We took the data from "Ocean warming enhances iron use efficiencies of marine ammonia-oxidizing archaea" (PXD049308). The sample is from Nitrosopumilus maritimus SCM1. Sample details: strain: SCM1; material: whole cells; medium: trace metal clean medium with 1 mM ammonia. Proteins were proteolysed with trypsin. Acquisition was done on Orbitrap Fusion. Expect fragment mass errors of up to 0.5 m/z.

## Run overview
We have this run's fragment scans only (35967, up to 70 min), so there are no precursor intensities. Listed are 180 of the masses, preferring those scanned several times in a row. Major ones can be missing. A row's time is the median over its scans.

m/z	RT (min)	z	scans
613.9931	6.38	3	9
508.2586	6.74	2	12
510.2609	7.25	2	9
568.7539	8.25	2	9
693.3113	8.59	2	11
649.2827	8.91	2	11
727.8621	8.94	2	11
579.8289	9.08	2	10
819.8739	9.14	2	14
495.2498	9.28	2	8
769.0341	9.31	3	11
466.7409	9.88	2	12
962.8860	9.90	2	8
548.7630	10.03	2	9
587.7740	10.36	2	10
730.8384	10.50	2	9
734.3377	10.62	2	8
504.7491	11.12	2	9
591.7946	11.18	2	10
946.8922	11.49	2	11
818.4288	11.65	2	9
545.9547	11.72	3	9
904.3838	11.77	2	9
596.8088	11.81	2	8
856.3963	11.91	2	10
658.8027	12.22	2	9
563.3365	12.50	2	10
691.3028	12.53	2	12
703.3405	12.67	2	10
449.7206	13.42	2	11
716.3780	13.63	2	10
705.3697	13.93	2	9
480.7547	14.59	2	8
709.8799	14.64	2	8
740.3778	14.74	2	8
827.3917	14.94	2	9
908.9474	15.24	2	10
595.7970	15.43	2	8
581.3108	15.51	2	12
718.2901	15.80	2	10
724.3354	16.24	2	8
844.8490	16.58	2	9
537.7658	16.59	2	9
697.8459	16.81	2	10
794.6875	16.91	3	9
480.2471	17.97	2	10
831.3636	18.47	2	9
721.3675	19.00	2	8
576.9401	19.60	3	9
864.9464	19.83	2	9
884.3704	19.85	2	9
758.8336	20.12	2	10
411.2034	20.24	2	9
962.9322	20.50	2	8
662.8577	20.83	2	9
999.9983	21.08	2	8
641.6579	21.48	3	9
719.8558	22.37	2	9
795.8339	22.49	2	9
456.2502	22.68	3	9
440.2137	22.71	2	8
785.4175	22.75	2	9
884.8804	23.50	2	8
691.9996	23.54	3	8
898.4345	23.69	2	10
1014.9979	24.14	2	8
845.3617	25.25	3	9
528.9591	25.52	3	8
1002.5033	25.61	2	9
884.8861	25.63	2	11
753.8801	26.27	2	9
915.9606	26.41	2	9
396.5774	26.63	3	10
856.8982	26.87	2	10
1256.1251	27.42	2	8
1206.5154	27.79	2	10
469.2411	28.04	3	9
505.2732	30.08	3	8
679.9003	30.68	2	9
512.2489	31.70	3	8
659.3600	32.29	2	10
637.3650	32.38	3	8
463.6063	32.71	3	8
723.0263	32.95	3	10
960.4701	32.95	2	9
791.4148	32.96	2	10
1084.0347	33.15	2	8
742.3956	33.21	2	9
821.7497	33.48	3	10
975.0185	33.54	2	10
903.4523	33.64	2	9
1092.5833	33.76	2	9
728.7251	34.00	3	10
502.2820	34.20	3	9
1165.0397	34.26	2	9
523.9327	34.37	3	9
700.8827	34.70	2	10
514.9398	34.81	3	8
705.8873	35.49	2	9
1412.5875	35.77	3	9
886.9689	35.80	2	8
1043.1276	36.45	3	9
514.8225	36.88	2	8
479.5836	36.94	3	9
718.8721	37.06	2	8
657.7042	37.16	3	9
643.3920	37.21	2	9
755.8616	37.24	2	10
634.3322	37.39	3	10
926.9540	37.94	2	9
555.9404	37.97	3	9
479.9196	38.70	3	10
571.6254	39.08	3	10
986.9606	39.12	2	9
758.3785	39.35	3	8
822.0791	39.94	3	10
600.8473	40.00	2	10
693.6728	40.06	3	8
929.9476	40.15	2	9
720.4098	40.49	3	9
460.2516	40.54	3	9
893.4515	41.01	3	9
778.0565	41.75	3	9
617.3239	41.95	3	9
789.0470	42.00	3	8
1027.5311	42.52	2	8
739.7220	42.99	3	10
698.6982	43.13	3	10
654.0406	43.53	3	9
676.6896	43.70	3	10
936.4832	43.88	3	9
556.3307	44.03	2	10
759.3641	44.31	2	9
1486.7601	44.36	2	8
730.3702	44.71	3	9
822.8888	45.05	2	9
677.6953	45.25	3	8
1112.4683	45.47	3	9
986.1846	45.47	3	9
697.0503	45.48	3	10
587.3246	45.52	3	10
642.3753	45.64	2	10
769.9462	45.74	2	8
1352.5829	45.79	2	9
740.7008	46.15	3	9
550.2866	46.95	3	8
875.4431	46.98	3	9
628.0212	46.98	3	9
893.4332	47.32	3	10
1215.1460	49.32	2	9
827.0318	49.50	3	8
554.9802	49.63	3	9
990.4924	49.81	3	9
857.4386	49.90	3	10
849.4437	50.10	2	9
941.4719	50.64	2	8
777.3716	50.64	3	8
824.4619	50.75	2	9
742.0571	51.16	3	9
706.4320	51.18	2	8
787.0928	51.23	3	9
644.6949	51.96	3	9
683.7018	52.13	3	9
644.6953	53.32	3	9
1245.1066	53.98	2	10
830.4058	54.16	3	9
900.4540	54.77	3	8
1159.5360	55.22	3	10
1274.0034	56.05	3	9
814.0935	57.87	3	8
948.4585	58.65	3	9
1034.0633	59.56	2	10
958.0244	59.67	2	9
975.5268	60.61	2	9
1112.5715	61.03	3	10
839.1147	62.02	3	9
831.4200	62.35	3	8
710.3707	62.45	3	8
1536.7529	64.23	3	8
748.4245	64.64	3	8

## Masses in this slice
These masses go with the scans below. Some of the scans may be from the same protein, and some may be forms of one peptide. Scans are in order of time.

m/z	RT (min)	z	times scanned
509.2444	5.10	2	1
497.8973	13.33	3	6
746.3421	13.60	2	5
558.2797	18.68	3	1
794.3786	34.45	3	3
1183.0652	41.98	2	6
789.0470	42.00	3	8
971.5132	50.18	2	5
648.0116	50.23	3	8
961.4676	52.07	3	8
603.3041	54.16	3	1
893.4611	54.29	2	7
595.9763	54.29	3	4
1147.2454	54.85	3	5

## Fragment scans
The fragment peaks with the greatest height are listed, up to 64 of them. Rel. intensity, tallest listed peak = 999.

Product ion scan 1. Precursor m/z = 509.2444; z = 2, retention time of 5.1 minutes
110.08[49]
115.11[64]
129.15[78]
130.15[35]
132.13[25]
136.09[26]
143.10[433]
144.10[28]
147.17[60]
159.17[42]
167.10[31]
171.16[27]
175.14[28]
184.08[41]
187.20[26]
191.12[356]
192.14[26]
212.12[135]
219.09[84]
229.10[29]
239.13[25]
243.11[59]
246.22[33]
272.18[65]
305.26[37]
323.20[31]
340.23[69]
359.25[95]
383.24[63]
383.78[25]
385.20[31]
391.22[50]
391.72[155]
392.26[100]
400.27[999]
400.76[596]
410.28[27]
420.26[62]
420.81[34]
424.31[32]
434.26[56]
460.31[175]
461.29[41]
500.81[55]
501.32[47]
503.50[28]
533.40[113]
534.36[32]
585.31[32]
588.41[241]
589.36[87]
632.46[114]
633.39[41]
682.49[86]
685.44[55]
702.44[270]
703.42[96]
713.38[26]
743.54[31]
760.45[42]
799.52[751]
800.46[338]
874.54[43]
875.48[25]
Call: SMPNQTSPR (confidence 99%)
Source protein: Superoxide dismutase (Nmar_0394, A9A591)
Ion assignments:
| m/z | ion |
|---|---|
| 175.14 | y1 +R |
| 272.18 | y2 +P |
| 359.25 | y3 +S |
| 460.31 | y4 +T |
| 588.41 | y5 +Q |
| 702.44 | y6 +N |
| 799.52 | y7 +P |
| 400.27 | y7^2 |
| 219.09 | b2 +SM |
| 685.44 | y6-NH3 |
| 191.12 | a2 |
| 461.29 | y4 13C |
| 589.36 | y5 13C |
| 703.42 | y6 13C |
| 800.46 | y7 13C |

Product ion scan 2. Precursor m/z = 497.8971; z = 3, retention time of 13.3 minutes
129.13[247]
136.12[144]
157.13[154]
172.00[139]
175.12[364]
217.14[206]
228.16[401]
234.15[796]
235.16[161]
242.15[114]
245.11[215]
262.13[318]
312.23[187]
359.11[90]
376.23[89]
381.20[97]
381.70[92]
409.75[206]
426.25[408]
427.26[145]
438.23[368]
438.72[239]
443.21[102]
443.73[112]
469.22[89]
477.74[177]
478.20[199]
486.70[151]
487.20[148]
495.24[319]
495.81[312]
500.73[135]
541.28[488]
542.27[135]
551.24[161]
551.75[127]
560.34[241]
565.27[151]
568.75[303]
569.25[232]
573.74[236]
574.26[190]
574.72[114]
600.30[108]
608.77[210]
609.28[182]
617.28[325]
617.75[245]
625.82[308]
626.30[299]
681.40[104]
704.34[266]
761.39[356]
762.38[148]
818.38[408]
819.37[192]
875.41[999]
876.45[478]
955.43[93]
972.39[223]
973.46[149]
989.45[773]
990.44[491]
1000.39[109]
Call: GAINFNGGGYDNHR (confidence 99%)
Source protein: Superoxide dismutase (Nmar_0394, A9A591)
Ion assignments:
| m/z | ion |
|---|---|
| 175.12 | y1 +R |
| 312.23 | y2 +H |
| 426.25 | y3 +N |
| 541.28 | y4 +D |
| 704.34 | y5 +Y |
| 761.39 | y6 +G |
| 381.20 | y6^2 |
| 818.38 | y7 +G |
| 409.75 | y7^2 |
| 875.41 | y8 +G |
| 438.23 | y8^2 |
| 989.45 | y9 +N |
| 495.24 | y9^2 |
| 568.75 | y10^2 +F |
| 625.82 | y11^2 +N |
| 129.13 | b2 +GA |
| 242.15 | b3 +I |
| 617.28 | b6 +NFN |
| 972.39 | y9-NH3 |
| 600.30 | b6-NH3 |
| 136.12 | Y immonium |
| 427.26 | y3 13C |
| 542.27 | y4 13C |
| 762.38 | y6 13C |
| 819.37 | y7 13C |
| 876.45 | y8 13C |
| 973.46 | y9-NH3 13C |
| 990.44 | y9 13C |

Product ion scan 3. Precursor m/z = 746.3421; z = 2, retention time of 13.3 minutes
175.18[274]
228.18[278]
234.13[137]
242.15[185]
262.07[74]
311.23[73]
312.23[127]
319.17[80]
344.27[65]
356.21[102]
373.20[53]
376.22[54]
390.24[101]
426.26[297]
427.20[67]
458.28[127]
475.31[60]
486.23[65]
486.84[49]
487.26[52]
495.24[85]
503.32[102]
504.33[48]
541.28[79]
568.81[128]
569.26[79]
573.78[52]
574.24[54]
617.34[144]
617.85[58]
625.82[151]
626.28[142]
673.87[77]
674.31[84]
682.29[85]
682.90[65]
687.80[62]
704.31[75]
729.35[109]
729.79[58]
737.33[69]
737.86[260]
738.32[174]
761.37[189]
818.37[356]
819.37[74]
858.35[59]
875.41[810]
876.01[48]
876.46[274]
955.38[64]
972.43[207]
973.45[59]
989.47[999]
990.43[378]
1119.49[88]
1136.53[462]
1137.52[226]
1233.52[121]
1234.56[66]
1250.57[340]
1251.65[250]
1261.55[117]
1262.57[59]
Same neutral mass as scan 2, at another charge and at about the same time. The peaks in common include scan 2's y5, y6, y7, y8, y9, y9^2, y10^2 and y11^2.
Call: GAINFNGGGYDNHR (confidence 99%)
Source protein: Superoxide dismutase (Nmar_0394, A9A591)
Ion assignments:
| m/z | ion |
|---|---|
| 175.18 | y1 +R |
| 312.23 | y2 +H |
| 426.26 | y3 +N |
| 541.28 | y4 +D |
| 704.31 | y5 +Y |
| 761.37 | y6 +G |
| 818.37 | y7 +G |
| 875.41 | y8 +G |
| 989.47 | y9 +N |
| 495.24 | y9^2 |
| 1136.53 | y10 +F |
| 568.81 | y10^2 |
| 1250.57 | y11 +N |
| 625.82 | y11^2 |
| 682.29 | y12^2 +I |
| 242.15 | b3 +GAI |
| 356.21 | b4 +N |
| 503.32 | b5 +F |
| 617.34 | b6 +N |
| 674.31 | b7 +G |
| 858.35 | y8-NH3 |
| 972.43 | y9-NH3 |
| 1119.49 | y10-NH3 |
| 1233.52 | y11-NH3 |
| 486.23 | b5-NH3 |
| 475.31 | a5 |
| 737.33 | precursor-H2O^2 |
| 738.32 | precursor-NH3^2 |
| 427.20 | y3 13C |
| 819.37 | y7 13C |
| 973.45 | y9-NH3 13C |
| 990.43 | y9 13C |
| 1137.52 | y10 13C |
| 1234.56 | y11-NH3 13C |
| 1251.65 | y11 13C |

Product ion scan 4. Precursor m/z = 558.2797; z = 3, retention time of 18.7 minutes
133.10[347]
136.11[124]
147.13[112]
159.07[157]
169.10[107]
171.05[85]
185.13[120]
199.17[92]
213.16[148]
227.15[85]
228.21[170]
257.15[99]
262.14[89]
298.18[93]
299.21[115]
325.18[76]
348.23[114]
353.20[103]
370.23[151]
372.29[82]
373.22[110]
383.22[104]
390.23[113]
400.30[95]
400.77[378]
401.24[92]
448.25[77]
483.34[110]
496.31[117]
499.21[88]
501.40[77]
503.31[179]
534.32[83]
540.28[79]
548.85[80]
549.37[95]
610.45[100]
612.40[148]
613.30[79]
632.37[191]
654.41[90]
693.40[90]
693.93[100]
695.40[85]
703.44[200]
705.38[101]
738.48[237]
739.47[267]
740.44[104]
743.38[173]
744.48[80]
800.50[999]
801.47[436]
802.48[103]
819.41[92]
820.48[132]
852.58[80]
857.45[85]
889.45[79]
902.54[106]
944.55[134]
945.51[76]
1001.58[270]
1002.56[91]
Call: LNAALETC(+57.02)PAEIQDK (confidence 99%)
Source protein: Superoxide dismutase (Nmar_0394, A9A591)
Ion assignments:
| m/z | ion |
|---|---|
| 147.13 | y1 +K |
| 262.14 | y2 +D |
| 390.23 | y3 +Q |
| 503.31 | y4 +I |
| 632.37 | y5 +E |
| 703.44 | y6 +A |
| 800.50 | y7 +P |
| 400.77 | y7^2 |
| 228.21 | b2 +LN |
| 299.21 | b3 +A |
| 370.23 | b4 +A |
| 483.34 | b5 +L |
| 612.40 | b6 +E |
| 373.22 | y3-NH3 |
| 353.20 | b4-NH3 |
| 695.40 | b7-H2O |
| 613.30 | b6 13C |
| 801.47 | y7 13C |

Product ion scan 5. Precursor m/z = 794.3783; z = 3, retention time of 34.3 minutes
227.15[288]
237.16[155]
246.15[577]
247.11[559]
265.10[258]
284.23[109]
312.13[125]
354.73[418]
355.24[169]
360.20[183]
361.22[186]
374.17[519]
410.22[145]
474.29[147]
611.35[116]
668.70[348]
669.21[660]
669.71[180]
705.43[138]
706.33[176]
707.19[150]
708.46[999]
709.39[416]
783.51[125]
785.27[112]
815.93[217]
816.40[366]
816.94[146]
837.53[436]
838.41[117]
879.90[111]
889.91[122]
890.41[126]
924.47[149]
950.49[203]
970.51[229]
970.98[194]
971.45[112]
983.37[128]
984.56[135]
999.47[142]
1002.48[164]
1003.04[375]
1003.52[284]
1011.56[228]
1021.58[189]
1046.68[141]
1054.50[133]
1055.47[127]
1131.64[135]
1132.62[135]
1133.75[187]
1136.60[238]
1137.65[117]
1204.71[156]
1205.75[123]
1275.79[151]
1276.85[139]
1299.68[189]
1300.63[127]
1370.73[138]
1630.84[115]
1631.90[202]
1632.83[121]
Call: YTLPEM(+15.99)PYAYDALEPHIDAR (confidence 99%)
Source protein: Superoxide dismutase (Nmar_0394, A9A591)
Ion assignments:
| m/z | ion |
|---|---|
| 246.15 | y2 +AR |
| 361.22 | y3 +D |
| 474.29 | y4 +I |
| 611.35 | y5 +H |
| 708.46 | y6 +P |
| 354.73 | y6^2 |
| 950.49 | y8 +LE |
| 1021.58 | y9 +A |
| 1136.60 | y10 +D |
| 1299.68 | y11 +Y |
| 1370.73 | y12 +A |
| 1630.84 | y14 +PY |
| 815.93 | y14^2 |
| 889.91 | y15^2 +M(+15.99) |
| 668.70 | y17^3 +PE |
| 265.10 | b2 +YT |
| 1003.52 | y9-H2O |
| 360.20 | b3-H2O |
| 237.16 | a2 |
| 1054.50 | a9 |
| 837.53 | y7 or b14^2 |
| 709.39 | y6 13C |
| 1137.65 | y10 13C |
| 1300.63 | y11 13C |

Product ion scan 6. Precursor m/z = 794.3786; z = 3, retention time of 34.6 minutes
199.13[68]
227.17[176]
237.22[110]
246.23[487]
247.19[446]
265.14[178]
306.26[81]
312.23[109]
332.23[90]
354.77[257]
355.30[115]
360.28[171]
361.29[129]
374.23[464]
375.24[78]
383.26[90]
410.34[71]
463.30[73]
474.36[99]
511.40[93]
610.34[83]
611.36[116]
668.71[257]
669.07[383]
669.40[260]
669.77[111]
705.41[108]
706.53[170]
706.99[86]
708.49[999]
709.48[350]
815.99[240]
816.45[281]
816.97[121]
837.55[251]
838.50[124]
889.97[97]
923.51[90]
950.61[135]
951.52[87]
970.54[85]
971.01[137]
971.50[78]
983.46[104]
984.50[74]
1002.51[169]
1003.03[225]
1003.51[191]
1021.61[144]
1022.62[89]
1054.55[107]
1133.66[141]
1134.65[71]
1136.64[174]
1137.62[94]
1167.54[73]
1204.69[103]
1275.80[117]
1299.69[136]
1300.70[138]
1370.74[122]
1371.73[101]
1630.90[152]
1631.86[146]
The same precursor as scan 5 and at about the same time. Recurring here: that scan's y8, y9, y10, y11, y12, y14, y14^2 and y17^3.
Call: YTLPEM(+15.99)PYAYDALEPHIDAR (confidence 99%)
Source protein: Superoxide dismutase (Nmar_0394, A9A591)
Ion assignments:
| m/z | ion |
|---|---|
| 246.23 | y2 +AR |
| 361.29 | y3 +D |
| 474.36 | y4 +I |
| 611.36 | y5 +H |
| 306.26 | y5^2 |
| 708.49 | y6 +P |
| 354.77 | y6^2 |
| 950.61 | y8 +LE |
| 1021.61 | y9 +A |
| 511.40 | y9^2 |
| 1136.64 | y10 +D |
| 1299.69 | y11 +Y |
| 1370.74 | y12 +A |
| 1630.90 | y14 +PY |
| 815.99 | y14^2 |
| 669.07 | y17^3 +PEM(+15.99) |
| 706.53 | y18^3 +L |
| 265.14 | b2 +YT |
| 410.34 | y7-H2O^2 |
| 1003.51 | y9-H2O |
| 360.28 | b3-H2O |
| 237.22 | a2 |
| 1054.55 | a9 |
| 837.55 | y7 or b14^2 |
| 709.48 | y6 13C |
| 951.52 | y8 13C |
| 1022.62 | y9 13C |
| 1137.62 | y10 13C |
| 1300.70 | y11 13C |
| 1371.73 | y12 13C |
| 1631.86 | y14 13C |

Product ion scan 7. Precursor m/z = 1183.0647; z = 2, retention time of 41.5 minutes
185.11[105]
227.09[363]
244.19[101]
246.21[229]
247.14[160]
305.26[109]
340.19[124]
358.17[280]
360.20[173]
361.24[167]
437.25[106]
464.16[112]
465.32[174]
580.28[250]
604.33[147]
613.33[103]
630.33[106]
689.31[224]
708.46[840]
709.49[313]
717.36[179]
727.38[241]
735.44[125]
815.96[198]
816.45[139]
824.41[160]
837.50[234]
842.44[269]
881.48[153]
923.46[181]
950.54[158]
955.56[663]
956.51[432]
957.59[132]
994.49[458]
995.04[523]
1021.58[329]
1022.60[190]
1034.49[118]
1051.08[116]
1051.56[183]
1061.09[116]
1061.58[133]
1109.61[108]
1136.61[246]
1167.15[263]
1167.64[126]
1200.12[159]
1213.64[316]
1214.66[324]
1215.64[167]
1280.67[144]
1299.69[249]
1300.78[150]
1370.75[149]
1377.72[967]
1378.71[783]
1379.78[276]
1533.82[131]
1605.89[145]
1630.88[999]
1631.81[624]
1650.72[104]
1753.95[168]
Against scan 5, the neutral mass is about 16.00 Da lighter. Shared peaks include scan 5's y6, y8, y9, y10, y11, y12, y14 and y14^2. Shifted by that mass, divided by the ion's charge: that scan's y15^2 to 881.48.
Call: YTLPEMPYAYDALEPHIDAR (confidence 99%)
Source protein: Superoxide dismutase (Nmar_0394, A9A591)
Ion assignments:
| m/z | ion |
|---|---|
| 246.21 | y2 +AR |
| 361.24 | y3 +D |
| 708.46 | y6 +PHI |
| 837.50 | y7 +E |
| 950.54 | y8 +L |
| 1021.58 | y9 +A |
| 1136.61 | y10 +D |
| 1299.69 | y11 +Y |
| 1370.75 | y12 +A |
| 1533.82 | y13 +Y |
| 1630.88 | y14 +P |
| 815.96 | y14^2 |
| 881.48 | y15^2 +M |
| 994.49 | y17^2 +PE |
| 1051.08 | y18^2 +L |
| 604.33 | b5 |
| 735.44 | b6 +M |
| 360.20 | b3-H2O |
| 717.36 | b6-H2O |
| 709.49 | y6 13C |
| 1022.60 | y9 13C |
| 1300.78 | y11 13C |
| 1631.81 | y14 13C |

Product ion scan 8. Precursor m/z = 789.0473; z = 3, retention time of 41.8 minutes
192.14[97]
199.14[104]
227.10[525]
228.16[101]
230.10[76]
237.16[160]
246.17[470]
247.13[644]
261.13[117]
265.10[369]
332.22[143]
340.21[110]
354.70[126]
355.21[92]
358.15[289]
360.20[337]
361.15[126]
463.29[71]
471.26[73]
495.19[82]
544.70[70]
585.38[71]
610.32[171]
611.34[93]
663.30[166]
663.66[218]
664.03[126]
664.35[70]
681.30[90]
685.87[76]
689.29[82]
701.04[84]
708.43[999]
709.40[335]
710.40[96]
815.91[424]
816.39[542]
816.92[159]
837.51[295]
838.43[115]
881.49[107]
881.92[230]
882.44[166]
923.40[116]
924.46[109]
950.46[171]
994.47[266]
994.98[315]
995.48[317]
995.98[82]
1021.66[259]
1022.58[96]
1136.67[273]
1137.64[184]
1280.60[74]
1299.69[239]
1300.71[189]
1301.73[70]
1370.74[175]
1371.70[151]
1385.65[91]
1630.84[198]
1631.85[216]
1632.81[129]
Same neutral mass as scan 7, in a different charge state and at about the same time. Recurring here: that scan's y8, y9, y10, y11, y12, y14, y14^2 and y15^2.
Call: YTLPEMPYAYDALEPHIDAR (confidence 99%)
Source protein: Superoxide dismutase (Nmar_0394, A9A591)
Ion assignments:
| m/z | ion |
|---|---|
| 246.17 | y2 +AR |
| 611.34 | y5 +HID |
| 708.43 | y6 +P |
| 354.70 | y6^2 |
| 837.51 | y7 +E |
| 950.46 | y8 +L |
| 1021.66 | y9 +A |
| 1136.67 | y10 +D |
| 1299.69 | y11 +Y |
| 1370.74 | y12 +A |
| 685.87 | y12^2 |
| 1630.84 | y14 +PY |
| 816.39 | y14^2 |
| 544.70 | y14^3 |
| 881.92 | y15^2 +M |
| 701.04 | y18^3 +LPE |
| 265.10 | b2 +YT |
| 995.48 | b8 |
| 247.13 | b2-H2O |
| 360.20 | b3-H2O |
| 237.16 | a2 |
| 663.66 | y17^3 or b11-H2O^2 |
| 709.40 | y6 13C |
| 838.43 | y7 13C |
| 1022.58 | y9 13C |
| 1137.64 | y10 13C |
| 1300.71 | y11 13C |
| 1371.70 | y12 13C |
| 1631.85 | y14 13C |

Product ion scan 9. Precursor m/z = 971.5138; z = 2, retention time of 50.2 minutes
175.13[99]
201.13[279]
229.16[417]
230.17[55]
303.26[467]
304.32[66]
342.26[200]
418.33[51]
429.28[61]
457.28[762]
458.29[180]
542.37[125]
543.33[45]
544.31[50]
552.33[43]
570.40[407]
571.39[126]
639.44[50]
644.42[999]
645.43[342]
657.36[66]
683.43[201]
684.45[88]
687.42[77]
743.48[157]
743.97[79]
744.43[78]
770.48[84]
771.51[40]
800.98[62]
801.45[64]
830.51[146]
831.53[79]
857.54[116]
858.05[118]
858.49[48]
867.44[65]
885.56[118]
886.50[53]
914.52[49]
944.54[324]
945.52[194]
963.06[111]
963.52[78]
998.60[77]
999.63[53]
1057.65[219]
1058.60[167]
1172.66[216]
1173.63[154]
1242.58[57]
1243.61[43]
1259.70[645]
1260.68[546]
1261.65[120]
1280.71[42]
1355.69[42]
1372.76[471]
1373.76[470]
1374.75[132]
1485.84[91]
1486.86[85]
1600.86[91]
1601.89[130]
Call: DILDILSDINSVPEDKR (confidence 99%)
Source protein: Superoxide dismutase (Nmar_0394, A9A591)
Ion assignments:
| m/z | ion |
|---|---|
| 175.13 | y1 +R |
| 303.26 | y2 +K |
| 418.33 | y3 +D |
| 644.42 | y5 +PE |
| 743.48 | y6 +V |
| 830.51 | y7 +S |
| 944.54 | y8 +N |
| 1057.65 | y9 +I |
| 1172.66 | y10 +D |
| 1259.70 | y11 +S |
| 1372.76 | y12 +L |
| 1485.84 | y13 +I |
| 1600.86 | y14 +D |
| 800.98 | y14^2 |
| 229.16 | b2 +DI |
| 342.26 | b3 +L |
| 457.28 | b4 +D |
| 570.40 | b5 +I |
| 683.43 | b6 +L |
| 770.48 | b7 +S |
| 885.56 | b8 +D |
| 998.60 | b9 +I |
| 1242.58 | y11-NH3 |
| 1355.69 | y12-NH3 |
| 552.33 | b5-H2O |
| 867.44 | b8-H2O |
| 1280.71 | b12-H2O |
| 201.13 | a2 |
| 429.28 | a4 |
| 542.37 | a5 |
| 857.54 | y15^2 or a8 |
| 458.29 | b4 13C |
| 571.39 | b5 13C |
| 645.43 | y5 13C |
| 684.45 | b6 13C |
| 771.51 | b7 13C |
| 831.53 | y7 13C |
| 886.50 | b8 13C |
| 945.52 | y8 13C |
| 999.63 | b9 13C |
| 1058.60 | y9 13C |
| 1173.63 | y10 13C |
| 1243.61 | y11-NH3 13C |
| 1260.68 | y11 13C |
| 1373.76 | y12 13C |
| 1486.86 | y13 13C |

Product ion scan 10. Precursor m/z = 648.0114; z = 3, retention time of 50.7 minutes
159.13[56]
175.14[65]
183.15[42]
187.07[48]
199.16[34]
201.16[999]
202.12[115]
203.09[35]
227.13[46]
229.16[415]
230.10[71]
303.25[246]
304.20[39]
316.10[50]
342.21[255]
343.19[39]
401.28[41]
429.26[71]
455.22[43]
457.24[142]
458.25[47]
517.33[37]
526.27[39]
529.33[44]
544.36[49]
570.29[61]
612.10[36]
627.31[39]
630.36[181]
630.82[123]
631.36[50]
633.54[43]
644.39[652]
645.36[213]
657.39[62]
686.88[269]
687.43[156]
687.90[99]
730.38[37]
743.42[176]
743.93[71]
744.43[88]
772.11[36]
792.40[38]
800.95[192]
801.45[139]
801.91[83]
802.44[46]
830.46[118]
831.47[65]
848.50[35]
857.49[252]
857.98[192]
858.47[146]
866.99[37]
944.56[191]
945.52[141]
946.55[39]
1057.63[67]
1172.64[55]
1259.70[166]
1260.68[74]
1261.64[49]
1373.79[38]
The same neutral mass as scan 9, in a different charge state. The peaks in common include scan 9's y5, y6, y7, y8, y9, y10, y11 and y14^2.
Call: DILDILSDINSVPEDKR (confidence 99%)
Source protein: Superoxide dismutase (Nmar_0394, A9A591)
Ion assignments:
| m/z | ion |
|---|---|
| 175.14 | y1 +R |
| 303.25 | y2 +K |
| 644.39 | y5 +PED |
| 743.42 | y6 +V |
| 830.46 | y7 +S |
| 944.56 | y8 +N |
| 1057.63 | y9 +I |
| 1172.64 | y10 +D |
| 1259.70 | y11 +S |
| 630.36 | y11^2 |
| 686.88 | y12^2 +L |
| 800.95 | y14^2 +DI |
| 857.49 | y15^2 +L |
| 229.16 | b2 +DI |
| 342.21 | b3 +L |
| 457.24 | b4 +D |
| 570.29 | b5 +I |
| 401.28 | y3-NH3 |
| 627.31 | y5-NH3 |
| 848.50 | y15-H2O^2 |
| 201.16 | a2 |
| 429.26 | a4 |
| 458.25 | b4 13C |
| 645.36 | y5 13C |
| 831.47 | y7 13C |
| 945.52 | y8 13C |
| 1260.68 | y11 13C |

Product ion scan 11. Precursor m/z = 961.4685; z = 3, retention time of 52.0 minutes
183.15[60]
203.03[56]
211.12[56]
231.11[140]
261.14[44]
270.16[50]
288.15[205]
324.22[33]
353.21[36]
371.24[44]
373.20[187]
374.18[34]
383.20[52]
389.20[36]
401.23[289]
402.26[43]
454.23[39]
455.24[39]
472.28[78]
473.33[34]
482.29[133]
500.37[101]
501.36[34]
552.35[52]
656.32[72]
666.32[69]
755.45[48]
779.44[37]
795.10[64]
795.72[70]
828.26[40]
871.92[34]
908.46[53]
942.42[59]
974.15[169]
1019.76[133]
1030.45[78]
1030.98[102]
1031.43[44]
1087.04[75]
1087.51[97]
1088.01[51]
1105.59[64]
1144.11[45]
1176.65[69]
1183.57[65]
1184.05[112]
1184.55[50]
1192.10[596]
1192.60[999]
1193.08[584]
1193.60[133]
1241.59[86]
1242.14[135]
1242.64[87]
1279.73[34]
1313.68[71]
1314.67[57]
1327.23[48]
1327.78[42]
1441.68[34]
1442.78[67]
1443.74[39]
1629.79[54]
Call: TEGLVPLLGC(+57.02)DVWEHAYYLNYQNK (confidence 99%)
Source protein: Superoxide dismutase (Nmar_0394, A9A591)
Ion assignments:
| m/z | ion |
|---|---|
| 261.14 | y2 +NK |
| 389.20 | y3 +Q |
| 552.35 | y4 +Y |
| 666.32 | y5 +N |
| 779.44 | y6 +L |
| 942.42 | y7 +Y |
| 1105.59 | y8 +Y |
| 1176.65 | y9 +A |
| 1313.68 | y10 +H |
| 1442.78 | y11 +E |
| 1030.45 | y16^2 |
| 1087.04 | y17^2 +L |
| 1192.10 | y19^2 +PL |
| 1241.59 | y20^2 +V |
| 231.11 | b2 +TE |
| 288.15 | b3 +G |
| 401.23 | b4 +L |
| 500.37 | b5 +V |
| 371.24 | y3-H2O |
| 1184.05 | y19-NH3^2 |
| 270.16 | b3-H2O |
| 383.20 | b4-H2O |
| 482.29 | b5-H2O |
| 373.20 | a4 |
| 402.26 | b4 13C |
| 501.36 | b5 13C |
| 1314.67 | y10 13C |
| 1443.74 | y11 13C |

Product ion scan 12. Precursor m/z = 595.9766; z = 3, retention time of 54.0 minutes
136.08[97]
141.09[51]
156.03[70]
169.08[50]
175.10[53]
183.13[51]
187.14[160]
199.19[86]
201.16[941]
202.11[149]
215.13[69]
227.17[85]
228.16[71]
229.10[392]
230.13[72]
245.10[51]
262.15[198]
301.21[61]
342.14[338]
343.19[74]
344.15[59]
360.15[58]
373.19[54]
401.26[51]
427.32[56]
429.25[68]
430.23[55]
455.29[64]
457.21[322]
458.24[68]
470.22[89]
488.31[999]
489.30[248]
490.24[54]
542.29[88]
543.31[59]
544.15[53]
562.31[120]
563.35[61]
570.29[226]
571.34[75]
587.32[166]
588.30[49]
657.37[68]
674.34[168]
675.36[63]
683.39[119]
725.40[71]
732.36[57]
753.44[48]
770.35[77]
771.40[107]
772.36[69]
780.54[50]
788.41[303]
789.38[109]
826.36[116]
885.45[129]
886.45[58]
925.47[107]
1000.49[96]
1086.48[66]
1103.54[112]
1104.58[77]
Relative to scan 10, the neutral mass is about 156.10 Da lighter. Recurring here: that scan's b2, b3, b4 and b5. Shifted by that mass: that scan's y5 to 488.31 (y4 here), y6 to 587.32 (y5 here), y7 to 674.34 (y6 here), y8 to 788.41 (y7 here), y11 to 1103.54 (y10 here).
Call: DILDILSDINSVPEDK (confidence 99%)
Source protein: Superoxide dismutase (Nmar_0394, A9A591)
Ion assignments:
| m/z | ion |
|---|---|
| 262.15 | y2 +DK |
| 488.31 | y4 +PE |
| 587.32 | y5 +V |
| 674.34 | y6 +S |
| 788.41 | y7 +N |
| 1103.54 | y10 +SDI |
| 229.10 | b2 +DI |
| 342.14 | b3 +L |
| 457.21 | b4 +D |
| 570.29 | b5 +I |
| 683.39 | b6 +L |
| 885.45 | b8 +SD |
| 373.19 | y3-H2O |
| 470.22 | y4-H2O |
| 1086.48 | y10-NH3 |
| 201.16 | a2 |
| 429.25 | a4 |
| 542.29 | a5 |
| 458.24 | b4 13C |
| 489.30 | y4 13C |
| 571.34 | b5 13C |
| 588.30 | y5 13C |
| 675.36 | y6 13C |
| 789.38 | y7 13C |
| 886.45 | b8 13C |
| 1104.58 | y10 13C |

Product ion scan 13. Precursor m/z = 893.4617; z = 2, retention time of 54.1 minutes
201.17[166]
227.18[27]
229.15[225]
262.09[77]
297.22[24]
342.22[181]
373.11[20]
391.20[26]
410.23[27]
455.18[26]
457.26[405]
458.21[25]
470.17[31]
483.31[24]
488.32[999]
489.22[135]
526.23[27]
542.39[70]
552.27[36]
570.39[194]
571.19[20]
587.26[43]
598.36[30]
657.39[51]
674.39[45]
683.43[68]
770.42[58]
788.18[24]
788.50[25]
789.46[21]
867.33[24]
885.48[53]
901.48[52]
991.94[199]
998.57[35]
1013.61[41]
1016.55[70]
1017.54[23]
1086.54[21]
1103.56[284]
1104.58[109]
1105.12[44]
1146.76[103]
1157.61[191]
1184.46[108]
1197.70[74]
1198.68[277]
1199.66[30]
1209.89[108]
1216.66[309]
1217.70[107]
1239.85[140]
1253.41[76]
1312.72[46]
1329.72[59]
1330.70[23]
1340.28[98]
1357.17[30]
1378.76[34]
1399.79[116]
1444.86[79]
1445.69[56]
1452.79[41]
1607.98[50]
The same neutral mass as scan 12, at another charge and at about the same time. Recurring here: that scan's b6, b8, y2, y4, y5, y6, y7 and y10.
Call: DILDILSDINSVPEDK (confidence 99%)
Source protein: Superoxide dismutase (Nmar_0394, A9A591)
Ion assignments:
| m/z | ion |
|---|---|
| 262.09 | y2 +DK |
| 391.20 | y3 +E |
| 488.32 | y4 +P |
| 587.26 | y5 +V |
| 674.39 | y6 +S |
| 788.50 | y7 +N |
| 901.48 | y8 +I |
| 1016.55 | y9 +D |
| 1103.56 | y10 +S |
| 1216.66 | y11 +L |
| 1329.72 | y12 +I |
| 1444.86 | y13 +D |
| 229.15 | b2 +DI |
| 342.22 | b3 +L |
| 457.26 | b4 +D |
| 570.39 | b5 +I |
| 683.43 | b6 +L |
| 885.48 | b8 +SD |
| 373.11 | y3-H2O |
| 470.17 | y4-H2O |
| 657.39 | y6-NH3 |
| 1086.54 | y10-NH3 |
| 1198.68 | y11-H2O |
| 1312.72 | y12-NH3 |
| 1378.76 | b13-NH3 |
| 201.17 | a2 |
| 542.39 | a5 |
| 458.21 | b4 13C |
| 489.22 | y4 13C |
| 1017.54 | y9 13C |
| 1104.58 | y10 13C |
| 1217.70 | y11 13C |
| 1330.70 | y12 13C |
| 1445.69 | y13 13C |

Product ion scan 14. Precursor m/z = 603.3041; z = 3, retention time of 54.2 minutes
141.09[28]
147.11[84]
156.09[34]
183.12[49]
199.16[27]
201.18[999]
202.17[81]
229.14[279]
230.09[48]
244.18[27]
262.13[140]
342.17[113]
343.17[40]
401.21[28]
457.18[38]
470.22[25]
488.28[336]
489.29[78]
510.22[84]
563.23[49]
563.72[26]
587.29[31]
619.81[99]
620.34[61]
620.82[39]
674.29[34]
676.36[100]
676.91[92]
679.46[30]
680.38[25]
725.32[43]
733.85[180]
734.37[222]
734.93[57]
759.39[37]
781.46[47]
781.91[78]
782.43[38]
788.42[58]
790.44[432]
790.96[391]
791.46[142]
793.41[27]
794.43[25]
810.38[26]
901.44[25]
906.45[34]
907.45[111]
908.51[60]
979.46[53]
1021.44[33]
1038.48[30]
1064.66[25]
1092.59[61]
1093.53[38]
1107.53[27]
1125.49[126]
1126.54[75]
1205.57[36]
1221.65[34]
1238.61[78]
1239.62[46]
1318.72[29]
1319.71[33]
Against scan 13, the neutral mass is about 21.98 Da heavier. Shared peaks include that scan's b3, b4, y2, y4, y5, y6, y7 and y8. Moved by the same mass: scan 13's b8 to 907.45, y9 to 1038.48, y10 to 1125.49, y11 to 1238.61.
Call: DILDILSDINSVPEDK + a sodium ion in place of a proton (+21.982 Da) (site open) (confidence 90%)
Source protein: Superoxide dismutase (Nmar_0394, A9A591)
Ion assignments:
| m/z | ion |
|---|---|
| 147.11 | y1 +K |
| 262.13 | y2 +D |
| 488.28 | y4 +PE |
| 587.29 | y5 +V |
| 674.29 | y6 +S |
| 788.42 | y7 +N |
| 901.44 | y8 +I |
| 1038.48 | y9 +D(+21.98) |
| 1125.49 | y10 +S |
| 563.23 | y10^2 |
| 1238.61 | y11 +L |
| 619.81 | y11^2 |
| 676.36 | y12^2 +I |
| 733.85 | y13^2 +D |
| 790.44 | y14^2 +L |
| 229.14 | b2 +DI |
| 342.17 | b3 +L |
| 457.18 | b4 +D |
| 907.45 | b8 |
| 1221.65 | b11 +INS |
| 244.18 | y2-H2O |
| 470.22 | y4-H2O |
| 1021.44 | y9-NH3 |
| 1107.53 | y10-H2O |
| 201.18 | a2 |
| 489.29 | y4 13C |
| 908.51 | b8 13C |
| 1126.54 | y10 13C |
| 1239.62 | y11 13C |

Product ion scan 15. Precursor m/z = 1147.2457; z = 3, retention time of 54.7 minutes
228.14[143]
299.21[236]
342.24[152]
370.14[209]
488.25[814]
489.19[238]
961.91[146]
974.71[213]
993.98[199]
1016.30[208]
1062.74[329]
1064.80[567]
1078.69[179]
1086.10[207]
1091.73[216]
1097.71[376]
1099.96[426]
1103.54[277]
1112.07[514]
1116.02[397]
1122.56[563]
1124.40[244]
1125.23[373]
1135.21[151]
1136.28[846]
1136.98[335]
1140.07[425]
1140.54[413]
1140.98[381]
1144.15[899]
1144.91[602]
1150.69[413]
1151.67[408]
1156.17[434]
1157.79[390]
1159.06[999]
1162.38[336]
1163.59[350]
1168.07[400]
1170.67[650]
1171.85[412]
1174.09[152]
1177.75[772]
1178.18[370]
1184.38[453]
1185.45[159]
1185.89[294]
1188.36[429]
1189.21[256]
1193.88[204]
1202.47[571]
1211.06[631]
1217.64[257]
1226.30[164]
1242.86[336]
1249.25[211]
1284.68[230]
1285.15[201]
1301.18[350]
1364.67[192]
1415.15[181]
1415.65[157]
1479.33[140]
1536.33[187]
Relative to scan 13, the neutral mass is about 1653.81 Da heavier. Recurring here: scan 13's y4, y9 and y10.
Call: LNAALETC(+57.02)PAEIQDKDILDILSDINSVPEDK (confidence 90%)
Source protein: Superoxide dismutase (Nmar_0394, A9A591)
Ion assignments:
| m/z | ion |
|---|---|
| 488.25 | y4 |
| 1016.30 | y9 |
| 1103.54 | y10 +S |
| 1364.67 | y24^2 |
| 1415.15 | y25^2 +T |
| 1479.33 | y26^2 +E |
| 228.14 | b2 +LN |
| 299.21 | b3 +A |
| 370.14 | b4 +A |
| 1170.67 | b11 |
| 342.24 | a4 |
| 489.19 | y4 13C |
| 1171.85 | b11 13C |

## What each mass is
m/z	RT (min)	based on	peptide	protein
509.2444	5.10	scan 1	SMPNQTSPR	Superoxide dismutase (A9A591)
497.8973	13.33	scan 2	GAINFNGGGYDNHR	Superoxide dismutase (A9A591)
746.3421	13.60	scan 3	GAINFNGGGYDNHR	Superoxide dismutase (A9A591)
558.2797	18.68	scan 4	LNAALETC(+57.02)PAEIQDK	Superoxide dismutase (A9A591)
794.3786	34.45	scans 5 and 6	YTLPEM(+15.99)PYAYDALEPHIDAR	Superoxide dismutase (A9A591)
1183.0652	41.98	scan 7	YTLPEMPYAYDALEPHIDAR	Superoxide dismutase (A9A591)
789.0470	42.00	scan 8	YTLPEMPYAYDALEPHIDAR	Superoxide dismutase (A9A591)
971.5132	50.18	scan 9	DILDILSDINSVPEDKR	Superoxide dismutase (A9A591)
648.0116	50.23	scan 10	DILDILSDINSVPEDKR	Superoxide dismutase (A9A591)
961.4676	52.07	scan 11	TEGLVPLLGC(+57.02)DVWEHAYYLNYQNK	Superoxide dismutase (A9A591)
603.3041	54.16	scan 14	DILDILSDINSVPEDK with a sodium ion in place of a proton (+21.982 Da); the site is not settled	Superoxide dismutase (A9A591)
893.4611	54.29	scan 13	DILDILSDINSVPEDK	Superoxide dismutase (A9A591)
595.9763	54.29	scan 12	DILDILSDINSVPEDK	Superoxide dismutase (A9A591)
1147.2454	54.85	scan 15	LNAALETC(+57.02)PAEIQDKDILDILSDINSVPEDK	Superoxide dismutase (A9A591)

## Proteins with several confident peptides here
- Scans 1, 2, 3, 4, 5, 6, 7, 8, 9, 10, 11, 12, 13, 14 and 15: 8 peptides of Superoxide dismutase (Nmar_0394, A9A591). These scans cover residues 4-23, 40-85 and 149-181 of its 206 residues.